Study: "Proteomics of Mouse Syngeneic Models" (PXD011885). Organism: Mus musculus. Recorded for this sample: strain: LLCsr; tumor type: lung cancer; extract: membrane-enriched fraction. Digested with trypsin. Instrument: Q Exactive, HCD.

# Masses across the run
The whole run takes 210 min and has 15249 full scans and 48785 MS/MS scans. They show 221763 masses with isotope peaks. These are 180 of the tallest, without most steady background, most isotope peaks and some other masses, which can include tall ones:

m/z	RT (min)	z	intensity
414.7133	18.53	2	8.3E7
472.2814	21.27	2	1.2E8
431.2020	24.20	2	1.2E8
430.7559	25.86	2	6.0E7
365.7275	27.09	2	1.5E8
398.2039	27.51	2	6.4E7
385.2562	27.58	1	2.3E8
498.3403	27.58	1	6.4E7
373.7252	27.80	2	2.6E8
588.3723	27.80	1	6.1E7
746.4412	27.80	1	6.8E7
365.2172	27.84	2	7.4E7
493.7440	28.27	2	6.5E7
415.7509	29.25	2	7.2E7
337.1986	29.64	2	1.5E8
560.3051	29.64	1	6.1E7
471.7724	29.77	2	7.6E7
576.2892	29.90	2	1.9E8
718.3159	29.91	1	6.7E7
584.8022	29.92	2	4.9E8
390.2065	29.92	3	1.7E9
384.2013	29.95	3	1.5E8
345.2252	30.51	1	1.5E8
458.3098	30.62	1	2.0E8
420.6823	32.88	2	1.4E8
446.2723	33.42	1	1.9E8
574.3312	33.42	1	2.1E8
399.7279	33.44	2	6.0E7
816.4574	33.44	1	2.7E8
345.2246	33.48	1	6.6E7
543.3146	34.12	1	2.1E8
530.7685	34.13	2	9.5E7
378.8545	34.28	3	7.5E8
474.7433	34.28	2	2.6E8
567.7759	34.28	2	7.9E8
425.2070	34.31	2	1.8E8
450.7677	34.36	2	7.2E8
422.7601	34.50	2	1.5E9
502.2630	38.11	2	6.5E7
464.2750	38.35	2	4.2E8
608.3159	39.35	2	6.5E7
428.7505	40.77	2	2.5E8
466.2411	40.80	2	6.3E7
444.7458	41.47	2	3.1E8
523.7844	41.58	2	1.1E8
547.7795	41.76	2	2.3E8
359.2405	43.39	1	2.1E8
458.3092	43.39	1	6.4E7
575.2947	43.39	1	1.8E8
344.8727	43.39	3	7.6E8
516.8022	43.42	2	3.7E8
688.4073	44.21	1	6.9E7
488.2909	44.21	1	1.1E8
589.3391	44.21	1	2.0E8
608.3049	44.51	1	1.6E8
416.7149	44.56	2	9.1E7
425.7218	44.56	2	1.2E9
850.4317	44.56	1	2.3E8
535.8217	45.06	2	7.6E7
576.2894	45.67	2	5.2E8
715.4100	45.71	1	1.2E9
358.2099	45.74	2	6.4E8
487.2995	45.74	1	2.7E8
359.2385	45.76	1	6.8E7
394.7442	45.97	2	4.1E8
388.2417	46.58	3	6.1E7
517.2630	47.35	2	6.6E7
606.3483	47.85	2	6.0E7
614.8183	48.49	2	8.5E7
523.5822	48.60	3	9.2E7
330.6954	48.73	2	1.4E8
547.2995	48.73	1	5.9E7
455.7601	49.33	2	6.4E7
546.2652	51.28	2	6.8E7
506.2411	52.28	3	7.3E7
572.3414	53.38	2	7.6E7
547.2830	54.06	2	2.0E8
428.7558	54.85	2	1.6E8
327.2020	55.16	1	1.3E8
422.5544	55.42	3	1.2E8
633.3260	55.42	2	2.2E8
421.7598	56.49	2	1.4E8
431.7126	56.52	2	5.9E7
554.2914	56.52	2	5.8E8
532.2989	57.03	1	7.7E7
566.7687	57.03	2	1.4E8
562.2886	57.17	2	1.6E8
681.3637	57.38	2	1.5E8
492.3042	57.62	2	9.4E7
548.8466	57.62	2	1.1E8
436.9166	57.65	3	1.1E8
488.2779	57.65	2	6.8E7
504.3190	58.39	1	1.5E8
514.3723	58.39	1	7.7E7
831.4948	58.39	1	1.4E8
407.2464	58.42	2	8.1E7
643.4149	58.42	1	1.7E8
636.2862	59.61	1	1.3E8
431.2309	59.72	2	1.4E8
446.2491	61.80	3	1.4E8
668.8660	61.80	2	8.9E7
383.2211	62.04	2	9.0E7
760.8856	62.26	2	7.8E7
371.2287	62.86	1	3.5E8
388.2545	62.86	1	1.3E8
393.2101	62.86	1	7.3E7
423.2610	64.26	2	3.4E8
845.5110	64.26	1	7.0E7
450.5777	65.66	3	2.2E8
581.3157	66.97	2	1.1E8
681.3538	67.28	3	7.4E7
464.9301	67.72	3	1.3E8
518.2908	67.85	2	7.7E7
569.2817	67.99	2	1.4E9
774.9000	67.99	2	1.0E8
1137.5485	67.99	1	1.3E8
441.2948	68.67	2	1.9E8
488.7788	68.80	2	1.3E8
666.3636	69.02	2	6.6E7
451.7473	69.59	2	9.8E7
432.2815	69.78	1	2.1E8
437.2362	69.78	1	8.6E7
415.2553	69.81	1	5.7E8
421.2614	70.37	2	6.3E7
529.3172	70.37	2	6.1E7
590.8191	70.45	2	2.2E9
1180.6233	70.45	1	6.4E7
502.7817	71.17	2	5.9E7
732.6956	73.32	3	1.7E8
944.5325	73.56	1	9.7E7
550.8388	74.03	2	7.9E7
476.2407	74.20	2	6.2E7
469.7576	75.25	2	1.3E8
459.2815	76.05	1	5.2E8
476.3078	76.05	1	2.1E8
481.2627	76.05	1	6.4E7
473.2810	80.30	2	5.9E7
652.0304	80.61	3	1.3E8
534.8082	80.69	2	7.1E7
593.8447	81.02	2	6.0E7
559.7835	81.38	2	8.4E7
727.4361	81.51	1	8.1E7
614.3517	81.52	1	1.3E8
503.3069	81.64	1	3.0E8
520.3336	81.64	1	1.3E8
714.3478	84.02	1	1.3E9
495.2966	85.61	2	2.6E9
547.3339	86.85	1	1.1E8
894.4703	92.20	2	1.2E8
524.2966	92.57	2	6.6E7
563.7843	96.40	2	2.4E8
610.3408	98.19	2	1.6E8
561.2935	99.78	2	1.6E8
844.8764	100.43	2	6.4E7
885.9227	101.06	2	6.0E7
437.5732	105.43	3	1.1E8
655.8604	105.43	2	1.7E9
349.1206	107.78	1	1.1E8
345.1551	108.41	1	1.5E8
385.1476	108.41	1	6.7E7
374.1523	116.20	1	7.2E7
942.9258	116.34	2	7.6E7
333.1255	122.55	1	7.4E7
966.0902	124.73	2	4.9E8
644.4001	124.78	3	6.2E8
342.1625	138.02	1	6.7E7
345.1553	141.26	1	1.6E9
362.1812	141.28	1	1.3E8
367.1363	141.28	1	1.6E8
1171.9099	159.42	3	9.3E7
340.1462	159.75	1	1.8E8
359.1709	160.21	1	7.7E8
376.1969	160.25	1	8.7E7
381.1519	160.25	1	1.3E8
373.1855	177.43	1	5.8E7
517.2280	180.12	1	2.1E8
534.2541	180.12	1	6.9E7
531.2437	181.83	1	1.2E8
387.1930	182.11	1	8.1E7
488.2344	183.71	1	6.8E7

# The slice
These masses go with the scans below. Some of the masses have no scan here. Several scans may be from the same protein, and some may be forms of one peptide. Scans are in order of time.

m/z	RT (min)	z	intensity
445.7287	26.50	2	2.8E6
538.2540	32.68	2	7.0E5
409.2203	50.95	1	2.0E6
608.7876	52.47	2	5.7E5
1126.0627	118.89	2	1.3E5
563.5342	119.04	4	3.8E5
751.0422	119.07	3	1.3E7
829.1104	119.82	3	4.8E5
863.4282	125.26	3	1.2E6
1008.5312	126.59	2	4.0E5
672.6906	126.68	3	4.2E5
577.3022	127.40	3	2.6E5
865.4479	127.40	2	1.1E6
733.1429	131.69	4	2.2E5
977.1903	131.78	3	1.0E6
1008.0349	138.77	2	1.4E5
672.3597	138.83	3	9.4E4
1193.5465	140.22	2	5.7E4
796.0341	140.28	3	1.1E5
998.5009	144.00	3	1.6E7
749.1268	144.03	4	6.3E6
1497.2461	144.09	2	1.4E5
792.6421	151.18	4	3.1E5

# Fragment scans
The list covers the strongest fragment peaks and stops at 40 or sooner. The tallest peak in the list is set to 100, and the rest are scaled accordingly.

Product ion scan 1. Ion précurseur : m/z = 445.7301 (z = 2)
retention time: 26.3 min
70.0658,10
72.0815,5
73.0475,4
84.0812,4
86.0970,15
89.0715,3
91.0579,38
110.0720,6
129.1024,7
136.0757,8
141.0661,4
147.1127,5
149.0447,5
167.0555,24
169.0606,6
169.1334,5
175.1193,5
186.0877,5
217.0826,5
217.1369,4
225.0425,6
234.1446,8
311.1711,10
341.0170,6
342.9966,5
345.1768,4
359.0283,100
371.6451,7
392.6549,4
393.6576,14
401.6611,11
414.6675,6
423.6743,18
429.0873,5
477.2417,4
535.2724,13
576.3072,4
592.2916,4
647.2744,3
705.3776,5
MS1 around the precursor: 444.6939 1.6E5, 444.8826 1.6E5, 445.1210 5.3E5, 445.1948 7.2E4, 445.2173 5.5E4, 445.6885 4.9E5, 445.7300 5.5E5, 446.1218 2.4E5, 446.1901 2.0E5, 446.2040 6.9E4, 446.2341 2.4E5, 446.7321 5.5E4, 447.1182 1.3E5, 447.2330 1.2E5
Marked peaks:
y1 +K	147.1127
y2 +S	234.1446
y5 +TAE	535.2724
y7 +GL	705.3776
b2 +AN	186.0877
y1-H2O	129.1024
y3-H2O	345.1768
b2-NH3	169.0606
imm K-NH3	84.0812
imm L/I	86.0970
Ranking:
1) ANGLTAESK	0.90
Protein: SUN domain-containing protein 2 (Sun2, Q8BJS4)

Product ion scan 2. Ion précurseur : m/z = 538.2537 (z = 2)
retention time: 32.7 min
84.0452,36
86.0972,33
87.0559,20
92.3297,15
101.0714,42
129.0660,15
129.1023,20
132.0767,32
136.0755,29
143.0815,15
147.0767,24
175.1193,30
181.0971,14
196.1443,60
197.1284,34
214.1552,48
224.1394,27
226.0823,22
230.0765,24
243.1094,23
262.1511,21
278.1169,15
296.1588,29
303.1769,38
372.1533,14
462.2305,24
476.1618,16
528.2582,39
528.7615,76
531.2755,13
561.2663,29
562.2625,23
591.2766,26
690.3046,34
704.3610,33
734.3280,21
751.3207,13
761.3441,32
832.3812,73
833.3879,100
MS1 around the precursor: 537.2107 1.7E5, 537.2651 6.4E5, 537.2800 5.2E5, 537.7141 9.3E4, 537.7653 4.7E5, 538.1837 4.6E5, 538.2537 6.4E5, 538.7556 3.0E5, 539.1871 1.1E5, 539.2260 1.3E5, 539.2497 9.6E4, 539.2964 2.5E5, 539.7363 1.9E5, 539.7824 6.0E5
Marked peaks:
y1 +R	175.1193
y2 +S	262.1511
y4 +AE	462.2305
y5 +E	591.2766
y6 +L	704.3610
y7 +E	833.3879
b2 +NQ	243.1094
b3 +E	372.1533
b2-NH3	226.0823
a1	87.0559
imm E-H2O	84.0452
imm L/I	86.0972
imm Q	101.0714
Ranking:
1) NQELEAESR	0.99
Protein: Protein CASP (Cux1, P70403)
Probably co-isolated: QLAAEEEQR (2+, m/z 537.26): y2 303.1769, y4 561.2663, y5 690.3046, y6 761.3441, y7 832.3812

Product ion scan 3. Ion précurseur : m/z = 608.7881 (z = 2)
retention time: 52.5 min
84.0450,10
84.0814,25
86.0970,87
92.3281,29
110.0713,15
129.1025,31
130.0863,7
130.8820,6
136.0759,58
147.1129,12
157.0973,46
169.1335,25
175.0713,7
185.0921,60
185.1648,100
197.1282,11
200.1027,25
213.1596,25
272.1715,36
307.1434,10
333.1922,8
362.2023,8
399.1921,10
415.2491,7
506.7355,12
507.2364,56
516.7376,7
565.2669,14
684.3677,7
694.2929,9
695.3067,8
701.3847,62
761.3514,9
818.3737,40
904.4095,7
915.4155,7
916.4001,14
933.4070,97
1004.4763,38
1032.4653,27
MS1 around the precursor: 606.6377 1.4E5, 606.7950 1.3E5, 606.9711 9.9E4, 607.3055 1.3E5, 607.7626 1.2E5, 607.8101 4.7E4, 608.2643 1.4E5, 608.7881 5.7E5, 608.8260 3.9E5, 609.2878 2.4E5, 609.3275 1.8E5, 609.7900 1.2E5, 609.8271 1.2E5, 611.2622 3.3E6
Marked peaks:
y2 +PR	272.1715
y6	761.3514
y7 +G	818.3737
y8 +N(deam)	933.4070
y9 +V	1032.4653
y9^2	516.7376
y10^2 +P	565.2669
b2 +SP	185.0921
b4 +VN(deam)	399.1921
y8-H2O	915.4155
y8-NH3	916.4001
a2	157.0973
int(PV-CO)	169.1335
int(PV)	197.1282
imm E-H2O	84.0450
imm L/I	86.0970
Ranking:
1) SPVN(deam)GSLC(cam)EPR	0.99
Protein: Nuclear envelope pore membrane protein POM 121 (Pom121, Q8K3Z9)

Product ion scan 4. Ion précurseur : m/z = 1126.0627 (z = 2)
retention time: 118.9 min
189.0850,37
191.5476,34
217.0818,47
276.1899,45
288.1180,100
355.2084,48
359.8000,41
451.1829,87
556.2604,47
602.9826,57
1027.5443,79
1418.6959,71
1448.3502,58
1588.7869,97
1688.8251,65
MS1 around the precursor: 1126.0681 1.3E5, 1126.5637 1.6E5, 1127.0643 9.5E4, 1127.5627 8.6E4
Marked peaks:
y3 +HAK	355.2084
y9	1027.5443
y12 +FED	1418.6959
y14 +GL	1588.7869
b2 +SE	217.0818
b3 +A	288.1180
b4 +Y	451.1829
a2	189.0850
Ranking:
1) SEAYLVGLFEDTNLC(cam)AIHAK	0.90
Protein: Histone H3.2 (H3c2, P84228) (or a close relative)

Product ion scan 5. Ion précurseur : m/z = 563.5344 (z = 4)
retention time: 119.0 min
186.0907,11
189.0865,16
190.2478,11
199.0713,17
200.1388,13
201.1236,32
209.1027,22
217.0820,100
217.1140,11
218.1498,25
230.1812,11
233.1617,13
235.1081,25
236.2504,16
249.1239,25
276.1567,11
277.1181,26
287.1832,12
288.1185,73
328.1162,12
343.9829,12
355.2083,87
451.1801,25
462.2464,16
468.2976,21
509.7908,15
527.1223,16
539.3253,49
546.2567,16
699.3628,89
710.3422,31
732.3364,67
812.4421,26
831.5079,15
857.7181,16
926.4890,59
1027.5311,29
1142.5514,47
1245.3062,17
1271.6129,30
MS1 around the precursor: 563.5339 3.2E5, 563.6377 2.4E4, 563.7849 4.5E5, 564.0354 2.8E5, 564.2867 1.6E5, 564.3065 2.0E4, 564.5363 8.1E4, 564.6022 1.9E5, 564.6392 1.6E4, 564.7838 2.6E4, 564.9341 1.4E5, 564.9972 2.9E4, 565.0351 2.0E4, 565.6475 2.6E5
Same neutral mass as scan 4, at another charge and at about the same time. Shared peaks include that scan's b2, b3, b4, y3 and y9.
Marked peaks:
y2 +AK	218.1498
y3 +H	355.2083
y4 +I	468.2976
y5 +A	539.3253
y6 +C(cam)	699.3628
y7 +L	812.4421
y8 +N	926.4890
y9 +T	1027.5311
y10 +D	1142.5514
y11 +E	1271.6129
b2 +SE	217.0820
b3 +A	288.1185
b4 +Y	451.1801
y2-H2O	200.1388
y2-NH3	201.1236
b2-H2O	199.0713
b5-H2O	546.2567
a2	189.0865
int(HA)	209.1027
int(AY)	235.1081
int(FE-CO)	249.1239
int(FE)	277.1181
Ranking:
1) SEAYLVGLFEDTNLC(cam)AIHAK	0.99
Protein: Histone H3.2 (H3c2, P84228) (or a close relative)

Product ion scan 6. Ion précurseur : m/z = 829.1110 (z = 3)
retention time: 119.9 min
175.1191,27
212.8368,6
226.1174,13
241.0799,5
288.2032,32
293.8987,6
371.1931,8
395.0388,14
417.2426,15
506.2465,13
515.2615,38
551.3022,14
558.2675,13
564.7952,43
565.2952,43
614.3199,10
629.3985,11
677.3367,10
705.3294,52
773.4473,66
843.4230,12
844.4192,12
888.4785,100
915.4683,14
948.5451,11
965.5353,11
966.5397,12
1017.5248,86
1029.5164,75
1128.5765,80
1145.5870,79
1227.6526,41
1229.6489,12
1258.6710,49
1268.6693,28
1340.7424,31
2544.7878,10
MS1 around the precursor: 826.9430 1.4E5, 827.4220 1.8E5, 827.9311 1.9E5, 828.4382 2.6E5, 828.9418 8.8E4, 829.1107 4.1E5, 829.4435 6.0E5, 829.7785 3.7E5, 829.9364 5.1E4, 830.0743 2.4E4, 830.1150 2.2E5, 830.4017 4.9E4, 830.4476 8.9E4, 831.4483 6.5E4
Marked peaks:
y1 +R	175.1191
y2 +I	288.2032
y3 +E	417.2426
y5 +LV	629.3985
y7 +GS	773.4473
y8 +N(deam)	888.4785
y9 +E	1017.5248
y10 +Q	1145.5870
y11 +I	1258.6710
b5	558.2675
b6 +F	705.3294
b8 +PI	915.4683
b9 +N	1029.5164
b9^2	515.2615
b10 +V	1128.5765
b10^2	564.7952
b11 +V	1227.6526
b11^2	614.3199
b12 +I	1340.7424
b9-H2O^2	506.2465
a6	677.3367
int(IQE)	371.1931
b10^2 M+1	565.2952
Ranking:
1) SVYAHFPINVVIQEN(deam)GSLVEIR	0.99
Protein: Large ribosomal subunit protein uL6 (Rpl9, P51410)

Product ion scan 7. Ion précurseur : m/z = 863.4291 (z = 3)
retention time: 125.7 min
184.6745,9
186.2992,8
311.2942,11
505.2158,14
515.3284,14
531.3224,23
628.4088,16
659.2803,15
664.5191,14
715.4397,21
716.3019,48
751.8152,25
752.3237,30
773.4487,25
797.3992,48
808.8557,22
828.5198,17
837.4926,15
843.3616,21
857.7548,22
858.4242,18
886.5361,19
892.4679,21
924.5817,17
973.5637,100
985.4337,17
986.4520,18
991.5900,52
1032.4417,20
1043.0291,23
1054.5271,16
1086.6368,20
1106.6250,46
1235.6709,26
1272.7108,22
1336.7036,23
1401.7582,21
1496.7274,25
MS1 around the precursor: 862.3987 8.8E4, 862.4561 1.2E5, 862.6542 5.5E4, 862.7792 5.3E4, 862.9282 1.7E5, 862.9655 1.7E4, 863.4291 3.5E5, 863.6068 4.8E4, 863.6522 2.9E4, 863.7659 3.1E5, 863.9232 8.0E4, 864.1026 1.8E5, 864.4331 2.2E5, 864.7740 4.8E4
Marked peaks:
y5	531.3224
y7 +LE	773.4487
y8 +L	886.5361
y9 +S	973.5637
y10 +L	1086.6368
y12 +DA	1272.7108
y13 +E	1401.7582
b6	505.2158
b16^2	716.3019
b17^2 +A	751.8152
b13-H2O	1032.4417
b19-NH3^2	843.3616
precursor-NH3^3	857.7548
b17^2 M+1	752.3237
Ranking:
1) (pyro)-QGAAGHGGGSSLSHEDALSLLEGLVSR	0.90
Protein: SUN domain-containing protein 2 (Sun2, Q8BJS4)

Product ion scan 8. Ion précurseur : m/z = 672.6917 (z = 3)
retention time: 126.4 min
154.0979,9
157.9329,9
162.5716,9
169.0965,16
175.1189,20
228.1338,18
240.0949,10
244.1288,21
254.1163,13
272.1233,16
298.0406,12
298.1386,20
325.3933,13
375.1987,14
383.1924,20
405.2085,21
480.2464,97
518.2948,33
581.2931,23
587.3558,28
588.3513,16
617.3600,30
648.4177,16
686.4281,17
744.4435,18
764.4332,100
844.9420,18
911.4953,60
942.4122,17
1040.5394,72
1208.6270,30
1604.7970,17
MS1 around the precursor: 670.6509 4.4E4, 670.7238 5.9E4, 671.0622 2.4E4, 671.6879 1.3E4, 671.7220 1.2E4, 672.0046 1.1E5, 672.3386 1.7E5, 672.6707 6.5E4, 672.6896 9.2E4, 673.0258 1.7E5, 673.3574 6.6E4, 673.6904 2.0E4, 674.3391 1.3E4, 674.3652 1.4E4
Marked peaks:
y1 +R	175.1189
y3 +TE	405.2085
y4 +L	518.2948
y5 +V	617.3600
y6 +F	764.4332
y7 +F	911.4953
y8 +E	1040.5394
y10 +PA	1208.6270
b2 +VQ	228.1338
int(PA)	169.0965
int(PAE)	298.1386
int(PAVD)	383.1924
int(PPAVD)	480.2464
Ranking:
1) VQTPPAVDPAEFFVLTER	0.90
Protein: Small ribosomal subunit protein mS26 (Mrps26, Q80ZS3)

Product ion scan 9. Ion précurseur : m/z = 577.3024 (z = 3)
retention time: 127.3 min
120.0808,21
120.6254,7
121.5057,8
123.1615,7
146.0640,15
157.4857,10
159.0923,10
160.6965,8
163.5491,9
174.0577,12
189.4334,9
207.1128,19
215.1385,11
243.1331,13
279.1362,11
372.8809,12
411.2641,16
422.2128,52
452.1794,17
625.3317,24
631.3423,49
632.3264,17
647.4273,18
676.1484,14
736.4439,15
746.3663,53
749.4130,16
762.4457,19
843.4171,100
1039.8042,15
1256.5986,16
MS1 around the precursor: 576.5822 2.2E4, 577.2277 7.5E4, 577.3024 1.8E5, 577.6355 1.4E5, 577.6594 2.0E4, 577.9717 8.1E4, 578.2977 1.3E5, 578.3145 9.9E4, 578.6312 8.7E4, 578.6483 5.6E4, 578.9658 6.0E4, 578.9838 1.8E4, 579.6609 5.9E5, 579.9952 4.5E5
Marked peaks:
y6	631.3423
y7 +D	746.3663
y8 +P	843.4171
y8^2	422.2128
b2 +LE	243.1331
b5-H2O	625.3317
a2	215.1385
imm W	159.0923
Ranking:
1) LEWLTLMPDAANLDK	0.90
Protein: Extended synaptotagmin-2 (Esyt2, Q3TZZ7)

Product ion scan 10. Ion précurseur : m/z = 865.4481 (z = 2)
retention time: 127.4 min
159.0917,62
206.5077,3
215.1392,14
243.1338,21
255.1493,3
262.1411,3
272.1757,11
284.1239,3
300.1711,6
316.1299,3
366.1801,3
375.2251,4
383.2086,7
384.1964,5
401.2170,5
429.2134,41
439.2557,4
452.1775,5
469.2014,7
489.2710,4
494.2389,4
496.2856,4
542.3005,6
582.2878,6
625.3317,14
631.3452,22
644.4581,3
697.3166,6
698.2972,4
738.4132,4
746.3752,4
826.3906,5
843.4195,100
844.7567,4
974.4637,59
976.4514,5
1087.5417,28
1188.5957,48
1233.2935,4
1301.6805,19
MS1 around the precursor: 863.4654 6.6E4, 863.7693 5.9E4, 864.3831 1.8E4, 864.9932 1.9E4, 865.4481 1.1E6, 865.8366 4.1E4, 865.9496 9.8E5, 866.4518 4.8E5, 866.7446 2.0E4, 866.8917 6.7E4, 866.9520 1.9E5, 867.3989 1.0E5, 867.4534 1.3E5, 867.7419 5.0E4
The same neutral mass as scan 9, at another charge and at about the same time. The peaks in common include scan 9's b2, y6, y7 and y8.
Marked peaks:
y2 +DK	262.1411
y3 +L	375.2251
y4 +N	489.2710
y6 +AA	631.3452
y7 +D	746.3752
y8 +P	843.4195
y9 +M	974.4637
y10 +L	1087.5417
y11 +T	1188.5957
y12 +L	1301.6805
b2 +LE	243.1338
b3 +W	429.2134
b4 +L	542.3005
y8-NH3	826.3906
b5-H2O	625.3317
b6-H2O	738.4132
a2	215.1392
a3	401.2170
int(WL-CO)	272.1757
int(PDA)	284.1239
int(WL)	300.1711
int(EW)	316.1299
int(PDAANL)	582.2878
imm W	159.0917
Ranking:
1) LEWLTLMPDAANLDK	0.99
Protein: Extended synaptotagmin-2 (Esyt2, Q3TZZ7)

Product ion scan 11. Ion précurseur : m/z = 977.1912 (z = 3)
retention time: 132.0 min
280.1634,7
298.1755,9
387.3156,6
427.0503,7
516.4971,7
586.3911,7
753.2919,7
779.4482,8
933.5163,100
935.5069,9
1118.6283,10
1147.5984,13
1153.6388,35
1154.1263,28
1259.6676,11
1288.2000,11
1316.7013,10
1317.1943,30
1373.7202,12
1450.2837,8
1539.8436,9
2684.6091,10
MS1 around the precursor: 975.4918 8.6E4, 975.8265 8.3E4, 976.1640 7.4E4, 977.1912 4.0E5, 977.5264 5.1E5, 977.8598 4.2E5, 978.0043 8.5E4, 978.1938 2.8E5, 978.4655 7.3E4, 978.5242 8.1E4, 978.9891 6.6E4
Marked peaks:
y7	779.4482
y9 +PG	933.5163
y11 +GK	1118.6283
y22^2	1153.6388
y24^2 +PD	1259.6676
y25^2 +G	1288.2000
y26^2 +G	1316.7013
b3 +SPL	298.1755
b12	1147.5984
b3-H2O	280.1634
b14-H2O	1373.7202
Ranking:
1) SPLGGPDPAELLLMGSYLGKPGPPEPALR	0.90
Protein: Nuclear envelope pore membrane protein POM 121 (Pom121, Q8K3Z9)

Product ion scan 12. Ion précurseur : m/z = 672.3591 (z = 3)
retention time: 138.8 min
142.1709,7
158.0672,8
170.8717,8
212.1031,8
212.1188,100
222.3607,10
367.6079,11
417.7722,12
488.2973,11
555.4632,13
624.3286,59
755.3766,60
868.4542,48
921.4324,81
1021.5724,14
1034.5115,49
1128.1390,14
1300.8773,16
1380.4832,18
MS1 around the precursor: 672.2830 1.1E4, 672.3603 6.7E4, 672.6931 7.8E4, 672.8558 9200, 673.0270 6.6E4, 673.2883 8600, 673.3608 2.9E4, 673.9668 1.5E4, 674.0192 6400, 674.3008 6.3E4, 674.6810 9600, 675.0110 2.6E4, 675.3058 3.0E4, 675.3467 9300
Marked peaks:
y6	624.3286
y7 +M	755.3766
y8 +L	868.4542
b10	921.4324
b11 +L	1034.5115
int(GGP)	212.1031
Ranking:
1) SPLGGPDPAELLLMGSYLGK	0.90
Protein: Nuclear envelope pore membrane protein POM 121 (Pom121, Q8K3Z9)

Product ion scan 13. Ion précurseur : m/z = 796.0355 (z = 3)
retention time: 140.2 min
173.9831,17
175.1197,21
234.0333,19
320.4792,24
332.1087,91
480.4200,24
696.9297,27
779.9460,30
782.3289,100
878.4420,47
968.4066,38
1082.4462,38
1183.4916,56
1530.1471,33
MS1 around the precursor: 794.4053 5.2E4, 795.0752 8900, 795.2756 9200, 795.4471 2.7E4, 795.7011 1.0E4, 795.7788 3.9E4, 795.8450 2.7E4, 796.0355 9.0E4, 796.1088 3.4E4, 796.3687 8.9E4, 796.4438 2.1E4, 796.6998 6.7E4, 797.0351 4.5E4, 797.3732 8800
Marked peaks:
y1 +R	175.1197
y6	782.3289
y7 +W	968.4066
y8 +N	1082.4462
y9 +T	1183.4916
b3 +SED	332.1087
Ranking:
1) SEDLIAEFAQVTNWSSC(cam)C(cam)LR	0.90
Protein: Aladin (Aaas, P58742)

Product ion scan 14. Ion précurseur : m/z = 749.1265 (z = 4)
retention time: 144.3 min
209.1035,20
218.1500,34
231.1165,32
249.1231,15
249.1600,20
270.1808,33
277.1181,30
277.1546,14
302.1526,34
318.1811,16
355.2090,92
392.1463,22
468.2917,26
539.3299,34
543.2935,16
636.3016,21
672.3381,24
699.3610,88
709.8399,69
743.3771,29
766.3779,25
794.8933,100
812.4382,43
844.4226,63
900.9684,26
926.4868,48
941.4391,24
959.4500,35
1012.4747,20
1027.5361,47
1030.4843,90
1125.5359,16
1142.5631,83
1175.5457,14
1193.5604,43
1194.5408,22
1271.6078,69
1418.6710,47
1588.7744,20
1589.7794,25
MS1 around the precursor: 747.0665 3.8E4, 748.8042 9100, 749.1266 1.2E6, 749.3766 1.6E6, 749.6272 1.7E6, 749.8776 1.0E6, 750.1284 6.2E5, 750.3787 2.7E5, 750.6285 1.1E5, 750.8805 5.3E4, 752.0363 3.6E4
Relative to scan 4, the neutral mass is about 742.37 Da heavier. Shared peaks include that scan's y3, y9, y12 and y14. Shifted by that mass: that scan's b2 to 959.4500 (b9 here), b3 to 1030.4843 (b10 here), b4 to 1193.5604 (b11 here).
Marked peaks:
y2 +AK	218.1500
y3 +H	355.2090
y4 +I	468.2917
y5 +A	539.3299
y6 +C(cam)	699.3610
y7 +L	812.4382
y8 +N	926.4868
y9 +T	1027.5361
y10 +D	1142.5631
y11 +E	1271.6078
y11^2	636.3016
y12 +F	1418.6710
y12^2	709.8399
y13^2 +L	766.3779
y14 +G	1588.7744
y14^2	794.8933
y15^2 +V	844.4226
y16^2 +L	900.9684
b2 +VM	231.1165
b3 +A	302.1526
b5 +LQ	543.2935
b6 +E	672.3381
b7 +A	743.3771
b9 +SE	959.4500
b10 +A	1030.4843
b11 +Y	1193.5604
y10-NH3	1125.5359
b9-H2O	941.4391
b10-H2O	1012.4747
b11-H2O	1175.5457
int(HA)	209.1035
int(FE-CO)	249.1231
int(YL-CO)	249.1600
int(LVG)	270.1808
int(FE)	277.1181
int(YL)	277.1546
int(GLF)	318.1811
int(FED)	392.1463
y14 M+1	1589.7794
Ranking:
1) VMALQEASEAYLVGLFEDTNLC(cam)AIHAK	0.99
Protein: Histone H3.2 (H3c2, P84228)

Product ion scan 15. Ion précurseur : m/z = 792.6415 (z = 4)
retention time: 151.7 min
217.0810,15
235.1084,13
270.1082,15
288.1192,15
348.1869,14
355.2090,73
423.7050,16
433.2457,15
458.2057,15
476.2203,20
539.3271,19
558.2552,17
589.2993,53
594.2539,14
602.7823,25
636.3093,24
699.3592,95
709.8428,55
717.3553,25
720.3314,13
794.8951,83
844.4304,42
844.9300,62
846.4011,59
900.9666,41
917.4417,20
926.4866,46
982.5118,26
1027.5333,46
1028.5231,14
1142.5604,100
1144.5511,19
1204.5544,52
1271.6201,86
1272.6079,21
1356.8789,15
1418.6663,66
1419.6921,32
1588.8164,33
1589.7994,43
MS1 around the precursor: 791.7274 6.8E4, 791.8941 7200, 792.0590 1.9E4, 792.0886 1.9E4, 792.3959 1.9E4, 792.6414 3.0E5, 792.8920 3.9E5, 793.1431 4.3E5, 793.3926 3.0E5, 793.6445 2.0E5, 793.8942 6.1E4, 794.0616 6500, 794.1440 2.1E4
Relative to scan 14, the neutral mass is about 174.06 Da heavier. Recurring here: scan 14's y10, y11, y11^2, y12, y12^2, y14^2, y15^2 and y16^2. Moved by the same mass: scan 14's b3 to 476.2203 (b5 here), b5 to 717.3553 (b7 here), b6 to 846.4011 (b8 here), b7 to 917.4417 (b9 here), b10 to 1204.5544 (b12 here).
Marked peaks:
y3 +HAK	355.2090
y5 +AI	539.3271
y6 +C(cam)	699.3592
y8 +NL	926.4866
y9 +T	1027.5333
y10 +D	1142.5604
y11 +E	1271.6201
y11^2	636.3093
y12 +F	1418.6663
y12^2	709.8428
y14^2 +GL	794.8951
y15^2 +V	844.4304
y16^2 +L	900.9666
y17^2 +Y	982.5118
b5	476.2203
b6 +L	589.2993
b7 +Q	717.3553
b8 +E	846.4011
b9 +A	917.4417
b12 +SEA	1204.5544
b5-H2O	458.2057
int(SE)	217.0810
int(AY)	235.1084
int(EAS-H2O)	270.1082
int(EAS)	288.1192
int(YLVG)	433.2457
y15^2 M+1	844.9300
Ranking:
1) SAVM(ox)ALQEASEAYLVGLFEDTNLC(cam)AIHAK	0.99
Protein: Histone H3.2 (H3c2, P84228)

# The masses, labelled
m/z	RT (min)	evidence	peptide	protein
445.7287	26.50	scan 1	ANGLTAESK	Sun2
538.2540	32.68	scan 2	NQELEAESR	Cux1
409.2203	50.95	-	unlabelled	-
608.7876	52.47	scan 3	SPVN(deam)GSLC(cam)EPR	Pom121
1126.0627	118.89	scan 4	SEAYLVGLFEDTNLC(cam)AIHAK	H3c2 (or a close relative)
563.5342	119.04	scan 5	SEAYLVGLFEDTNLC(cam)AIHAK	H3c2 (or a close relative)
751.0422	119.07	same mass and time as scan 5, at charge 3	SEAYLVGLFEDTNLC(cam)AIHAK	H3c2 (or a close relative)
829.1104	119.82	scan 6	SVYAHFPINVVIQEN(deam)GSLVEIR	Rpl9
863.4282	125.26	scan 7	(pyro)-QGAAGHGGGSSLSHEDALSLLEGLVSR	Sun2
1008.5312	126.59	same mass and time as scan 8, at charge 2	VQTPPAVDPAEFFVLTER	Mrps26
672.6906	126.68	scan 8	VQTPPAVDPAEFFVLTER	Mrps26
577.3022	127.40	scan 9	LEWLTLMPDAANLDK	Esyt2
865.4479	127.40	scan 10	LEWLTLMPDAANLDK	Esyt2
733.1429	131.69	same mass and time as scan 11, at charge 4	SPLGGPDPAELLLMGSYLGKPGPPEPALR	Pom121
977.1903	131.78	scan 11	SPLGGPDPAELLLMGSYLGKPGPPEPALR	Pom121
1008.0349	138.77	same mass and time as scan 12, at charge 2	SPLGGPDPAELLLMGSYLGK	Pom121
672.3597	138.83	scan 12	SPLGGPDPAELLLMGSYLGK	Pom121
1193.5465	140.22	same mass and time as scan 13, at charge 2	SEDLIAEFAQVTNWSSC(cam)C(cam)LR	Aaas
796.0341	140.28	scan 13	SEDLIAEFAQVTNWSSC(cam)C(cam)LR	Aaas
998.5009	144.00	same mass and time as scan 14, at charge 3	VMALQEASEAYLVGLFEDTNLC(cam)AIHAK	H3c2
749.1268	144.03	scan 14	VMALQEASEAYLVGLFEDTNLC(cam)AIHAK	H3c2
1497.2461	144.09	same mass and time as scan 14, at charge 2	VMALQEASEAYLVGLFEDTNLC(cam)AIHAK	H3c2
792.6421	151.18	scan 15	SAVM(ox)ALQEASEAYLVGLFEDTNLC(cam)AIHAK	H3c2

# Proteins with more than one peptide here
- Scans 1 and 7: 2 peptides of SUN domain-containing protein 2 (Sun2, Q8BJS4). These scans cover residues 125-133 and 326-352 of its 731 residues.
- Scans 3, 11 and 12: 3 peptides of Nuclear envelope pore membrane protein POM 121 (Pom121, Q8K3Z9). These scans cover residues 105-144 of its 1200 residues.
- Scans 4, 5, 14 and 15: 3 peptides of Histone H3.2 (H3c2, P84228). These scans cover residues 88-116 of its 136 residues. 1 of the peptides could also come from a close relative.